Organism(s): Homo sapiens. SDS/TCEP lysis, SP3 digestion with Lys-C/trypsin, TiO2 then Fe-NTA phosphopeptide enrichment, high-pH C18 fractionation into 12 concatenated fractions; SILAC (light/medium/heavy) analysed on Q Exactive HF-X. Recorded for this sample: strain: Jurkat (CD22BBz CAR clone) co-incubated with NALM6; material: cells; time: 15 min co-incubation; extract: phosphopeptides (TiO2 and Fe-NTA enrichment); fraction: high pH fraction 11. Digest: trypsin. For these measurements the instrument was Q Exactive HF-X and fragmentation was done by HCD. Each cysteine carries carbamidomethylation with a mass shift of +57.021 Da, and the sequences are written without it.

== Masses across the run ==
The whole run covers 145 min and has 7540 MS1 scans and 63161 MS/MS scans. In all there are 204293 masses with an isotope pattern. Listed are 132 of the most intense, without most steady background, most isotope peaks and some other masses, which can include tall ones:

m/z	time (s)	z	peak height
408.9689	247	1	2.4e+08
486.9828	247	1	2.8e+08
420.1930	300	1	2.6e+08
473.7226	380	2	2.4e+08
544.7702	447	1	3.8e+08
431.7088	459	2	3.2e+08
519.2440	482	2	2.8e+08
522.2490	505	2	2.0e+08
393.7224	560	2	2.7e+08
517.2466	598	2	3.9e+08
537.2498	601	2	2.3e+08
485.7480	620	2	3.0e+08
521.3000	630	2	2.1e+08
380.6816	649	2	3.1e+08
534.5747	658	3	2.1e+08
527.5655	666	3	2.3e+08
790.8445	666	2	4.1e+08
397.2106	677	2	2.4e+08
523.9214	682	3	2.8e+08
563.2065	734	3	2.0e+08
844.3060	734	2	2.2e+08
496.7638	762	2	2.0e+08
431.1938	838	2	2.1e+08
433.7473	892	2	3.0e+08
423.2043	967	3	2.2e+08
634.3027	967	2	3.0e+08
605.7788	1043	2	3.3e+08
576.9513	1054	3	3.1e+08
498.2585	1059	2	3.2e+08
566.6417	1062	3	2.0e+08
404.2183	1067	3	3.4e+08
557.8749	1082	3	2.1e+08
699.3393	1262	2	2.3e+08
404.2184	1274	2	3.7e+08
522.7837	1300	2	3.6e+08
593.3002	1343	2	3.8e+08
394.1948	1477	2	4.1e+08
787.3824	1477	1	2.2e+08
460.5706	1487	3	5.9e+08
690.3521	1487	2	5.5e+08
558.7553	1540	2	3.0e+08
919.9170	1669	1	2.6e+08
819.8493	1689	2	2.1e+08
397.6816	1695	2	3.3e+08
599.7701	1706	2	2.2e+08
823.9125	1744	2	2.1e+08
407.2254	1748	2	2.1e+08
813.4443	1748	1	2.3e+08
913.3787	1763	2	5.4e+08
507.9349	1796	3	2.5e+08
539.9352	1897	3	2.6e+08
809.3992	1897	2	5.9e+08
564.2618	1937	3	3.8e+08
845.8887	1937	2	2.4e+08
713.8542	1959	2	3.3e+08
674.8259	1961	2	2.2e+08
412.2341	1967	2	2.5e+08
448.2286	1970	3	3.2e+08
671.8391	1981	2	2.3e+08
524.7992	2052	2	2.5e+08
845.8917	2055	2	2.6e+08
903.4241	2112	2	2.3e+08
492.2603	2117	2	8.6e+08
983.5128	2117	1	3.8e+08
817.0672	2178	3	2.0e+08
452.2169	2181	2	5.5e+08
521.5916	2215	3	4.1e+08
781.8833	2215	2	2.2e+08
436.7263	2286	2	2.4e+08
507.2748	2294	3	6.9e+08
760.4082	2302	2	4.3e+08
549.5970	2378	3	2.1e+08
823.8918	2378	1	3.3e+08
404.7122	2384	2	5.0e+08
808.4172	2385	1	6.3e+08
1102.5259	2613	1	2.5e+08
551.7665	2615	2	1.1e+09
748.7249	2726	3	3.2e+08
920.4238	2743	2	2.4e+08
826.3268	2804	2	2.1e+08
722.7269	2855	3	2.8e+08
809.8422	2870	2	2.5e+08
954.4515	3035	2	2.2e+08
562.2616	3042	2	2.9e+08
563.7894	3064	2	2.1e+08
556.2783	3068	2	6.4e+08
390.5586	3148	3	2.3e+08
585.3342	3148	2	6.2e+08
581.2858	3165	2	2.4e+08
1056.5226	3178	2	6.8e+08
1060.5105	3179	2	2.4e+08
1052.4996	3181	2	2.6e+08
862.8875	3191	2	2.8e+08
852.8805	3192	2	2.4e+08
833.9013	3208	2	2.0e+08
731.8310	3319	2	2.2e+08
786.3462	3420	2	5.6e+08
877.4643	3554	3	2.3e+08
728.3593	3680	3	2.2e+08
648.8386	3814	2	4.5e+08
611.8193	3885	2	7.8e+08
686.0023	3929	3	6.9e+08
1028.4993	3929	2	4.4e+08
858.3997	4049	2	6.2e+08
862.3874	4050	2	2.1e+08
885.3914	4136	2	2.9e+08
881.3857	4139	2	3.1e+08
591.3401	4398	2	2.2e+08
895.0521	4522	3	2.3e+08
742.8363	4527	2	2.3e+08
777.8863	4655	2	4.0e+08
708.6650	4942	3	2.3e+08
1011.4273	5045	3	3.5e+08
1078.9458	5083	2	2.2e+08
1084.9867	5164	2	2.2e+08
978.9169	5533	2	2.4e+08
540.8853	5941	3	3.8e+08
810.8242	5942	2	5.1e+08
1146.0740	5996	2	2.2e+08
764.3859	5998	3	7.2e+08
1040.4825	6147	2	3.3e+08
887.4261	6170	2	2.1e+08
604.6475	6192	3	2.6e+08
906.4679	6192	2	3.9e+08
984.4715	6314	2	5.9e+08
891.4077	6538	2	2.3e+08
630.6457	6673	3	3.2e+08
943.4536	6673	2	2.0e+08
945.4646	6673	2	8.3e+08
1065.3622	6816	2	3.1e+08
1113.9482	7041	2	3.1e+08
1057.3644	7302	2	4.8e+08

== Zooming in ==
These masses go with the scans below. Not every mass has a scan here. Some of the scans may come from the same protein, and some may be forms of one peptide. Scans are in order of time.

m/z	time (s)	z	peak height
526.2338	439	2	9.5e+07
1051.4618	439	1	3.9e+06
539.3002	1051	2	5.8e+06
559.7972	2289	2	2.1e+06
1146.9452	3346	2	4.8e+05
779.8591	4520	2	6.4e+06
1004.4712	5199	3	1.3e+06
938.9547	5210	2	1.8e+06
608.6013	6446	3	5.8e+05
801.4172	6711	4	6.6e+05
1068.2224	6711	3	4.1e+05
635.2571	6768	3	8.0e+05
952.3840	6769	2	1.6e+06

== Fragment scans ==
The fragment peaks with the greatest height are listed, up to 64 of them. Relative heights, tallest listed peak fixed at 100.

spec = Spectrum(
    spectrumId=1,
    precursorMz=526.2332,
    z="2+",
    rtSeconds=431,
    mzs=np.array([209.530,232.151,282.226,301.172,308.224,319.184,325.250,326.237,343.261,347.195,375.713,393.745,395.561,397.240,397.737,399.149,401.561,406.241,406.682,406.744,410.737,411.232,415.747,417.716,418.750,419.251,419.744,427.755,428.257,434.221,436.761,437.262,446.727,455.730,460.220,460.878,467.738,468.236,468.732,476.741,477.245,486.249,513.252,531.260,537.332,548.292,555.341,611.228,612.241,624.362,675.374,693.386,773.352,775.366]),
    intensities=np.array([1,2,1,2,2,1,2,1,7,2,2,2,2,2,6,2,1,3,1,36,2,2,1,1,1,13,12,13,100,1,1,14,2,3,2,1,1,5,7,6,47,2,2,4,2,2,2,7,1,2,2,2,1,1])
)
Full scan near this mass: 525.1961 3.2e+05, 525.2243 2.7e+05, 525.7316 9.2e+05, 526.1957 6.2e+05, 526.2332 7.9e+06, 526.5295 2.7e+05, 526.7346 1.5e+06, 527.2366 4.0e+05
Candidates:
1) S[Phospho]R[Label:13C(6)]S[Phospho]PDR[Label:13C(6)]R[Label:13C(6)]	0.95
From: RNA-binding protein 8A (RBM8A, Q9Y5S9)
Ions assigned: b2-H3PO4 at 232.15, y2-H2O at 325.25, y2-NH3 at 326.24, y2 at 343.26, y6-H3PO4++ at 393.75, b3-H3PO4 at 399.15, y6-NH3++ at 434.22, precursor-H3PO4++ at 477.25, y4-H2O at 537.33, y4 at 555.34, b5-H3PO4 at 611.23, y5-H3PO4 at 624.36, b6-H3PO4 at 773.35

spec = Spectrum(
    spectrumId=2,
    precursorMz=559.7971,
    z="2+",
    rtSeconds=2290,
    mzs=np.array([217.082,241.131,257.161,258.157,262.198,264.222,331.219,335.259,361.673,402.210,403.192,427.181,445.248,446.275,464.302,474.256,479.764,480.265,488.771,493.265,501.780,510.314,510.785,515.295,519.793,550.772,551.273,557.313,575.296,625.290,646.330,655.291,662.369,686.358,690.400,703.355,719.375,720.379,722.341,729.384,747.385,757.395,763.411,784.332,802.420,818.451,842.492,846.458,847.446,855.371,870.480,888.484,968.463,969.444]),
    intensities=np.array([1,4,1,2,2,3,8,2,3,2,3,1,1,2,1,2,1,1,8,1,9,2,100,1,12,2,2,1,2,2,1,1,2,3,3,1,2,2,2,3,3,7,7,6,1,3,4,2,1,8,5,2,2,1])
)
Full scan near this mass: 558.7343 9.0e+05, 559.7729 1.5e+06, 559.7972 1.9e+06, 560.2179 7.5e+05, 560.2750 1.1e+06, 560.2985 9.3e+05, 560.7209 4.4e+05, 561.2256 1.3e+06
Candidates:
1) R[Label:13C(6)]VS[Phospho]PEEAIK[Label:2H(4)]	0.99
From: Eukaryotic translation initiation factor 2 subunit 1 (EIF2S1, P05198)
Ions assigned: b2 at 262.20, y2 at 264.22, b3-H3PO4 at 331.22, y3 at 335.26, internal PEEA at 427.18, y4 at 464.30, b5-H3PO4 at 557.31, b5 at 655.29, b6-H3PO4 at 686.36, y6 at 690.40, b7-H3PO4 at 757.40, b6 at 784.33, b7 at 855.37, b8-H3PO4 at 870.48, b8 at 968.46

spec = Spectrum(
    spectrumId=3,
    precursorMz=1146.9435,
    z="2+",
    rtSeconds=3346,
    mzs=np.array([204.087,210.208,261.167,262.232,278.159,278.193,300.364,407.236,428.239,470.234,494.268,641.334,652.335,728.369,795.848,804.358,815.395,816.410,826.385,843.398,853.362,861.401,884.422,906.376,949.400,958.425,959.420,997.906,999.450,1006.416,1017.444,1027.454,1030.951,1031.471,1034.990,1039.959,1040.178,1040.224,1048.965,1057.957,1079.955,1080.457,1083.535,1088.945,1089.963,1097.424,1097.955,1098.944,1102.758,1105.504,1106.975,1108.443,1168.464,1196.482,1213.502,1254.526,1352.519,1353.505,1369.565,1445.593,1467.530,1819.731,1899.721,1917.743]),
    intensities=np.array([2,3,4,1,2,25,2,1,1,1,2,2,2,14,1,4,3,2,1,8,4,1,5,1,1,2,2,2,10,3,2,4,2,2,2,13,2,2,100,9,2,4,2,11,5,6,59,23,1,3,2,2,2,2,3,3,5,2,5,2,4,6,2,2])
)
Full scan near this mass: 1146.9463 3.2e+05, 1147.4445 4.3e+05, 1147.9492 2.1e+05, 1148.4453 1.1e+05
Candidates:
1) LSSSDR[Label:13C(6)]YS[Phospho]DAS[Phospho]DDSFSEPR[Label:13C(6)]	0.98
From: CTP synthase 2 (CTPS2, Q9NRF8)
Ions assigned: y2-NH3 at 261.17, internal DR[Label:13C(6)] at 278.16, y2 at 278.19, y3 at 407.24, y4 at 494.27, y5 at 641.33, b6 at 652.34, y6 at 728.37, b7 at 815.40, y7 at 843.40, y14-H3PO4++ at 853.36, b8-H3PO4 at 884.42, y8 at 958.43, y17-H3PO4++ at 997.91, b9-H3PO4 at 999.45, y9-H3PO4 at 1027.45, b9 at 1097.42, precursor-H3PO4++ at 1097.96, b10 at 1168.46, y11-H3PO4 at 1213.50, b12-H3PO4 at 1352.52, b13-H3PO4 at 1467.53

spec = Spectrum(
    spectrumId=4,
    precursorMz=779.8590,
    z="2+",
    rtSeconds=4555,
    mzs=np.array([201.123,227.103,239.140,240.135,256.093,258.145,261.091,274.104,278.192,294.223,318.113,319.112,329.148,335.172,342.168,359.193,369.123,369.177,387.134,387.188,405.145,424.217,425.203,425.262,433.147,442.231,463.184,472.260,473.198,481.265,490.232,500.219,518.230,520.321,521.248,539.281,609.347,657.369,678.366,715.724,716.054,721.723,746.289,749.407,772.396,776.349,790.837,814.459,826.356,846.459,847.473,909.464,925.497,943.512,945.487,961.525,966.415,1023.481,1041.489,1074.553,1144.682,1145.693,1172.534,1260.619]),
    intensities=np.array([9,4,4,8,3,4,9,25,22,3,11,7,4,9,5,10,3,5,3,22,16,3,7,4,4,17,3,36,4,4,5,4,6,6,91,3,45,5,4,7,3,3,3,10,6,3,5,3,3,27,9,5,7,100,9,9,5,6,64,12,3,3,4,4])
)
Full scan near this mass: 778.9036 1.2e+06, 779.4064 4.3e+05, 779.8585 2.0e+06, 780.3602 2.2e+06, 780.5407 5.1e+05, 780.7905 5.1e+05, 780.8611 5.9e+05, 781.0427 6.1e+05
Candidates:
1) LSGEMPPAS[Phospho]PSFPR[Label:13C(6)]	0.99
From: Lethal(3)malignant brain tumor-like protein 3 (L3MBTL3, Q96JM7)
Ions assigned: b2 at 201.12, b3-H2O at 240.14, internal SGE-H2O at 256.09, b3 at 258.15, internal EM at 261.09, internal SGE at 274.10, y2 at 278.19, internal GEM at 318.11, a4 at 359.19, b4-H2O at 369.18, b4 at 387.19, internal SGEM at 405.15, y3 at 425.26, internal PPAS[Phospho] at 433.15, y9-H3PO4++ at 472.26, a5 at 490.23, b5-H2O at 500.22, b5 at 518.23, y9++ at 521.25, y5 at 609.35, y6-H3PO4 at 678.37, y7-H3PO4 at 749.41, y6 at 776.35, y8-H3PO4 at 846.46, y9-H3PO4 at 943.51, y9-H2O at 1023.48, y9 at 1041.49, y10-H3PO4 at 1074.55, y10 at 1172.53, y12-H3PO4 at 1260.62

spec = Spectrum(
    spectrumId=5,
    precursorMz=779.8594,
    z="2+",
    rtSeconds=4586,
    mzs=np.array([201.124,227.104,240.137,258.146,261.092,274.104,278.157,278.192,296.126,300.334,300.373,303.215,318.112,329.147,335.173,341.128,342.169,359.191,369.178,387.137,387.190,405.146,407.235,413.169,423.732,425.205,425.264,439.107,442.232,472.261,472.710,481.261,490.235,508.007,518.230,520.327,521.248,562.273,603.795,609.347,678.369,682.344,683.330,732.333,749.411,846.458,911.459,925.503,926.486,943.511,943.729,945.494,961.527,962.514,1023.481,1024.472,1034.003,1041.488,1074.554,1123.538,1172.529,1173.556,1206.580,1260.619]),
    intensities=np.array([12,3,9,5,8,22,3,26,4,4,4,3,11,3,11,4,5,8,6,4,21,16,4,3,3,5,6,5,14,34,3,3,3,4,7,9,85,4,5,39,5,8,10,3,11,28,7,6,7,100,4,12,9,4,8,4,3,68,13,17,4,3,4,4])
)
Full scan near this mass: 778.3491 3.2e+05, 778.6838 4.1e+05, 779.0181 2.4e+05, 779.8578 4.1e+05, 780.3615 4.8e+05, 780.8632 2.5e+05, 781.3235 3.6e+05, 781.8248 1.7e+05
Same precursor as scan 4. Shared peaks include that scan's b4, b5, y2, y3, y5, y9, y9++ and y10.
Candidates:
1) LSGEMPPAS[Phospho]PSFPR[Label:13C(6)]	0.99
From: Lethal(3)malignant brain tumor-like protein 3 (L3MBTL3, Q96JM7)
Ions assigned: b2 at 201.12, b3-H2O at 240.14, b3 at 258.15, internal EM at 261.09, internal SGE at 274.10, y2 at 278.19, internal GEM at 318.11, a4 at 359.19, b4-H2O at 369.18, b4 at 387.19, internal SGEM at 405.15, y8-H3PO4++ at 423.73, y3 at 425.26, y9-H3PO4++ at 472.26, a5 at 490.24, b5 at 518.23, y9++ at 521.25, y5 at 609.35, y6-H3PO4 at 678.37, y7-H3PO4 at 749.41, y8-H3PO4 at 846.46, y9-H3PO4 at 943.51, y9-H2O at 1023.48, y9-NH3 at 1024.47, y9 at 1041.49, y10-H3PO4 at 1074.55, y10 at 1172.53, y12-H3PO4 at 1260.62

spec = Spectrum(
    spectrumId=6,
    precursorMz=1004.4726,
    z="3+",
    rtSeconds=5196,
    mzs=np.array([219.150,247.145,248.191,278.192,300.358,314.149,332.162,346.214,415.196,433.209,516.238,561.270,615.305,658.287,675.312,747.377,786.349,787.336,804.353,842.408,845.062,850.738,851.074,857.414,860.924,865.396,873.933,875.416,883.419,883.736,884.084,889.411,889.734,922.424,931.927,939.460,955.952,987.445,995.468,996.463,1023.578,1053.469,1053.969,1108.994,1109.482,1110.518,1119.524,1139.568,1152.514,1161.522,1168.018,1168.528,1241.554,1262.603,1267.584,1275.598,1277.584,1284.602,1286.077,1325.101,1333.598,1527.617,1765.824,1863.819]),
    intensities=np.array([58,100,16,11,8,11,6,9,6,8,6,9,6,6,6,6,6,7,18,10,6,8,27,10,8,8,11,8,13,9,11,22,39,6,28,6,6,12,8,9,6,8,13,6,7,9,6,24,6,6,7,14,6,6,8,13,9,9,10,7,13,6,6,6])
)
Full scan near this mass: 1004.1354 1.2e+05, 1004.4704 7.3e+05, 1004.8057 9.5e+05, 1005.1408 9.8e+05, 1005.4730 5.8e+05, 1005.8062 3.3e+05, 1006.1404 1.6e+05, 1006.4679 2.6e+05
Candidates:
1) VFVPSFTQNEPSQNCHPANLEVTS[Phospho]PK[Label:2H(4)]	0.85
From: Centrosomal protein CEP57L1 (CEP57L1, Q8IYX8)
Ions assigned: a2 at 219.15, b2 at 247.15, y2 at 248.19, internal PSF-H2O at 314.15, internal PSF at 332.16, b3 at 346.21, internal PSFT at 433.21, y4 at 516.24, internal PSFTQ at 561.27, y5 at 615.31, internal PSFTQN at 675.31, y24+++ at 922.42, y16++ at 931.93, y17-H2O++ at 987.45, y18++ at 1053.47, y18++ M+1 at 1053.97, y19-NH3++ at 1108.99, y10 at 1139.57, y20++ at 1168.02, y20++ M+1 at 1168.53, y21++ at 1241.55, y23-H3PO4++ at 1284.60, y23++ at 1333.60

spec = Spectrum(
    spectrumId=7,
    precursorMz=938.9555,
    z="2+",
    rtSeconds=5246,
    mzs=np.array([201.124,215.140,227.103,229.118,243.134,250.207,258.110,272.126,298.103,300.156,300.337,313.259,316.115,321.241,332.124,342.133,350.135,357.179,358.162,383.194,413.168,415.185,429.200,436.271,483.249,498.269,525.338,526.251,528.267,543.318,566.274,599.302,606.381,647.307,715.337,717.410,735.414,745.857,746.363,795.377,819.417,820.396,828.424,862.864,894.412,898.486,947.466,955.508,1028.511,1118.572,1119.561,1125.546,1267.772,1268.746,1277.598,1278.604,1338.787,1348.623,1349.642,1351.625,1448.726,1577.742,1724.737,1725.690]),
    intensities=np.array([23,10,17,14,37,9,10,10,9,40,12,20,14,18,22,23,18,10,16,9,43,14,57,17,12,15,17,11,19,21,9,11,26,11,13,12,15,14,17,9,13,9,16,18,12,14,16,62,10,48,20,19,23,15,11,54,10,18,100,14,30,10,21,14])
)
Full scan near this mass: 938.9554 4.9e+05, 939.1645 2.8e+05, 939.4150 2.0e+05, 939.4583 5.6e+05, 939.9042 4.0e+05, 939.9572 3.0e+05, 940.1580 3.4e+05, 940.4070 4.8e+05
Candidates:
1) ADIEVACYGYEGIDAVK[Label:2H(4)]	0.99
From: Eukaryotic translation initiation factor 2 subunit 1 (EIF2S1, P05198)
Ions assigned: internal DI-CO at 201.12, internal IE-CO at 215.14, internal DI at 229.12, internal IE at 243.13, y2 at 250.21, b3 at 300.16, y3 at 321.24, internal GYE-H2O at 332.12, internal GYE at 350.14, internal GIDA at 357.18, internal DIE at 358.16, internal EGID at 415.19, b4 at 429.20, y4 at 436.27, b5 at 528.27, b6 at 599.30, y6 at 606.38, y7-H2O at 717.41, y7 at 735.41, y8 at 898.49, y9 at 955.51, y10 at 1118.57, y11 at 1278.60, y12 at 1349.64, y13 at 1448.73, y14 at 1577.74

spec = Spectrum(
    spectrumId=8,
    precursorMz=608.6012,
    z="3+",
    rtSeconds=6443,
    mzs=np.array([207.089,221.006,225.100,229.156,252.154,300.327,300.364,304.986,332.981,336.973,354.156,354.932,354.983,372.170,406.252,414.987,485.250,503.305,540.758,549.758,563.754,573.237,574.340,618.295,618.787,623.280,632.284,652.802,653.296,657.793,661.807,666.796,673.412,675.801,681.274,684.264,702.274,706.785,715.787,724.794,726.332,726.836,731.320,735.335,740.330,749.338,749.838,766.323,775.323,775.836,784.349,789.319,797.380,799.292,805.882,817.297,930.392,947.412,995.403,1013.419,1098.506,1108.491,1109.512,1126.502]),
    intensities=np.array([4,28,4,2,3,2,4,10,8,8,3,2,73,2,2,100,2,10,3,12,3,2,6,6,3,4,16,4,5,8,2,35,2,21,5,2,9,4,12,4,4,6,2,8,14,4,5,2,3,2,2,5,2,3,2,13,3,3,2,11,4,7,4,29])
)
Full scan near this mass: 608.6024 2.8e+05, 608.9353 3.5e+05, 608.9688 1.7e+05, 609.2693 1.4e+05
Candidates:
1) EDREGDDLT[Phospho]LHSFLP	0.98
From: P-selectin glycoprotein ligand 1 (SELPLG, Q14242)
Ions assigned: y2 at 229.16, internal HSF-H2O at 354.16, internal HSF at 372.17, internal LHSF at 485.25, b10-H3PO4++ at 563.75, b11-H3PO4++ at 632.28, b12-H3PO4++ at 675.80, b11++ at 681.27, b6-H2O at 684.26, b6 at 702.27, b12-H2O++ at 715.79, b12++ at 724.79, b13-H3PO4++ at 749.34, b13-H3PO4++ M+1 at 749.84, b13-H2O++ at 789.32, b7-H2O at 799.29, b14-H3PO4++ at 805.88, b7 at 817.30, b8 at 930.39, b9-H3PO4 at 1013.42, b10-H3PO4 at 1126.50

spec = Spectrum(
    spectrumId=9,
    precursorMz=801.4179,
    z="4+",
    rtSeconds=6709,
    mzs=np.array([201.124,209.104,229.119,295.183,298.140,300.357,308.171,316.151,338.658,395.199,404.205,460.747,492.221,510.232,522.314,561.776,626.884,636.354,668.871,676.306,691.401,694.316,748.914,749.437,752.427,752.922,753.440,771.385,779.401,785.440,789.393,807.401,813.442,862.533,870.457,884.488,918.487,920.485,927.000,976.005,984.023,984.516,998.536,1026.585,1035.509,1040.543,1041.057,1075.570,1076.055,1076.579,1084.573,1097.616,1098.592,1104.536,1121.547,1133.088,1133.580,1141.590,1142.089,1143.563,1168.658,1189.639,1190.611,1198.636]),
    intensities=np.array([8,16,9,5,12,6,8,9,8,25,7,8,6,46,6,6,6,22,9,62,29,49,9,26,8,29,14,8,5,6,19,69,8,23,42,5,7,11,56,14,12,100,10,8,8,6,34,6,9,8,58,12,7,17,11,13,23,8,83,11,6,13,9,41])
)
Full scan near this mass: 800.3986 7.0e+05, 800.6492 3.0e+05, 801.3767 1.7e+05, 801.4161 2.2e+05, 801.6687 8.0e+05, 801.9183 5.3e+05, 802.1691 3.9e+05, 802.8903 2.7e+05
Candidates:
1) HAVSDPSILDSLDLNEDER[Label:13C(6)]EVLINNINR[Label:13C(6)]	0.99
From: Eukaryotic translation initiation factor 2 subunit 1 (EIF2S1, P05198)
Ions assigned: internal SI at 201.12, b2 at 209.10, internal LD at 229.12, y2 at 295.18, internal LDS-H2O at 298.14, b3 at 308.17, internal LDS at 316.15, b7-H2O++ at 338.66, b4 at 395.20, b8++ at 404.21, b9++ at 460.75, b5-H2O at 492.22, b5 at 510.23, y4 at 522.31, b11++ at 561.78, y10++ at 626.88, y5 at 636.35, b7-H2O at 676.31, y11++ at 691.40, b7 at 694.32, y12++ at 748.91, y6 at 749.44, a8 at 779.40, b15++ at 789.39, b8 at 807.40, y13++ at 813.44, y7 at 862.53, y14++ at 870.46, y15-NH3++ at 918.49, b9 at 920.49, y15++ at 927.00, y16-NH3++ at 976.01, y16++ at 984.52, b10 at 1035.51, y17++ at 1041.06, y18-H2O++ at 1075.57, y18-NH3++ at 1076.06, y18++ at 1084.57, b11-H2O at 1104.54, b20++ at 1121.55, y19-H2O++ at 1133.09, y19-NH3++ at 1133.58, y19++ at 1142.09, y20-H2O++ at 1189.64, y20++ at 1198.64

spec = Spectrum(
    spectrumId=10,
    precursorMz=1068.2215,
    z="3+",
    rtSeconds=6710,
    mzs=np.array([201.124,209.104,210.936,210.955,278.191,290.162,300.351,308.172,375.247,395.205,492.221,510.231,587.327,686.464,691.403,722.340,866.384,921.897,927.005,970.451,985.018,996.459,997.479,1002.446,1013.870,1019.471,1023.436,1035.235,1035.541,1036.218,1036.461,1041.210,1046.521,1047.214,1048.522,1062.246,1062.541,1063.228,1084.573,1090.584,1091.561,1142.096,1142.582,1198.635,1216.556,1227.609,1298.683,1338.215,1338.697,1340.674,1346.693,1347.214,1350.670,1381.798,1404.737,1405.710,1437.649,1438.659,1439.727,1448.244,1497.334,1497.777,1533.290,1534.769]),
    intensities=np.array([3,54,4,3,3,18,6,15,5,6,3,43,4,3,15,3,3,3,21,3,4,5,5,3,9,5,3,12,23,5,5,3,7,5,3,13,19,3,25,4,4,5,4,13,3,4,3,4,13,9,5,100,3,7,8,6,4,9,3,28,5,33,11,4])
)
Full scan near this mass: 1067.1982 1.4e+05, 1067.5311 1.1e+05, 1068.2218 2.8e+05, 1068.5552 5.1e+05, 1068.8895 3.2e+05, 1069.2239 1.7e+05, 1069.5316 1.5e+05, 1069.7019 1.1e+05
Same neutral mass as scan 9, in a different charge state and at about the same time. The peaks in common include scan 9's b3, b4, b5, y11++, y15++, y18++, y19++ and y20++.
Candidates:
1) HAVSDPSILDSLDLNEDER[Label:13C(6)]EVLINNINR[Label:13C(6)]	0.90
From: Eukaryotic translation initiation factor 2 subunit 1 (EIF2S1, P05198)
Ions assigned: internal SI at 201.12, b2 at 209.10, b3-H2O at 290.16, b3 at 308.17, b4 at 395.21, b5-H2O at 492.22, b5 at 510.23, y11++ at 691.40, y15++ at 927.01, precursor-NH3+++ at 1062.54, y18++ at 1084.57, y19++ at 1142.10, y20++ at 1198.64, b22++ at 1227.61, y22++ at 1298.68, y23-H2O++ at 1338.22, y23-NH3++ at 1338.70, y23++ at 1347.21, y11 at 1381.80, y24++ at 1404.74, y25-NH3++ at 1439.73, y25++ at 1448.24, y26++ at 1497.78, y27++ at 1533.29

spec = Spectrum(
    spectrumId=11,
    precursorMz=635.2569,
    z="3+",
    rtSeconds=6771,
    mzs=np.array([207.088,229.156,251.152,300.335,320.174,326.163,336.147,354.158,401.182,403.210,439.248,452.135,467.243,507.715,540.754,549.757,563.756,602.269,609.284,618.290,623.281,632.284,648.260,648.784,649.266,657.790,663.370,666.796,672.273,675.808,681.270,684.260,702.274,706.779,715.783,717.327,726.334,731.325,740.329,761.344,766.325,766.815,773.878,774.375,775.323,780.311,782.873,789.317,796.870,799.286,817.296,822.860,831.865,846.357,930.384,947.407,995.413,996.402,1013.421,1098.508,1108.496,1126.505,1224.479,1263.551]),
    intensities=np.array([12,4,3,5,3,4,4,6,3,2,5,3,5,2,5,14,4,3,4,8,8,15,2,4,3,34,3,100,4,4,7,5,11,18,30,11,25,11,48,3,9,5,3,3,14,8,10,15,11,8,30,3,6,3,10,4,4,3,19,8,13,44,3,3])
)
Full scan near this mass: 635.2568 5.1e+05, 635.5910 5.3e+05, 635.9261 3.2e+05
Against scan 8, this peptide measures about 79.97 Da heavier. The peaks in common include scan 8's b6, b7, b8, b11++ and y2.
Candidates:
1) EDREGDDLT[Phospho]LHS[Phospho]FLP	0.99
From: P-selectin glycoprotein ligand 1 (SELPLG, Q14242)
Ions assigned: y2 at 229.16, b3 at 401.18, internal HS[Phospho]F at 452.14, b10-H3PO4++ at 563.76, b11-H3PO4++ at 632.28, b11-H2O++ at 672.27, b11++ at 681.27, b6-H2O at 684.26, b6 at 702.27, b12-H3PO4++ at 715.78, b13-H3PO4++ at 789.32, b7-H2O at 799.29, b7 at 817.30, b8 at 930.38, b9-H3PO4 at 1013.42, b10-H3PO4 at 1126.51, b10 at 1224.48, b11-H3PO4 at 1263.55

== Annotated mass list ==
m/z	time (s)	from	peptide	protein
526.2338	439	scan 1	S[Phospho]R[Label:13C(6)]S[Phospho]PDR[Label:13C(6)]R[Label:13C(6)]	RBM8A
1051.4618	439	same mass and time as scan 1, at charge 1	S[Phospho]R[Label:13C(6)]S[Phospho]PDR[Label:13C(6)]R[Label:13C(6)]	RBM8A
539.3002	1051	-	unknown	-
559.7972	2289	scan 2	R[Label:13C(6)]VS[Phospho]PEEAIK[Label:2H(4)]	EIF2S1
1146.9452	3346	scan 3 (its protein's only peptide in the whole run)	LSSSDR[Label:13C(6)]YS[Phospho]DAS[Phospho]DDSFSEPR[Label:13C(6)]	CTPS2 (rests on one peptide)
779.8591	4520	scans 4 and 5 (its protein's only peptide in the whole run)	LSGEMPPAS[Phospho]PSFPR[Label:13C(6)]	L3MBTL3 (rests on one peptide)
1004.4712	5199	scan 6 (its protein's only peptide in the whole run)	VFVPSFTQNEPSQNCHPANLEVTS[Phospho]PK[Label:2H(4)]	CEP57L1 (rests on one peptide)
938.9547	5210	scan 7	ADIEVACYGYEGIDAVK[Label:2H(4)]	EIF2S1
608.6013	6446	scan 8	EDREGDDLT[Phospho]LHSFLP	SELPLG
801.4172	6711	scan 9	HAVSDPSILDSLDLNEDER[Label:13C(6)]EVLINNINR[Label:13C(6)]	EIF2S1
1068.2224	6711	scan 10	HAVSDPSILDSLDLNEDER[Label:13C(6)]EVLINNINR[Label:13C(6)]	EIF2S1
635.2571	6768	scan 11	EDREGDDLT[Phospho]LHS[Phospho]FLP	SELPLG
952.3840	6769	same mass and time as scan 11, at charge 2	EDREGDDLT[Phospho]LHS[Phospho]FLP	SELPLG

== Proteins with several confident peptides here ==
- Scans 2, 7, 9 and 10: 3 peptides of Eukaryotic translation initiation factor 2 subunit 1 (EIF2S1, P05198). These scans cover residues 89-97, 155-182 and 193-209 of its 315 residues.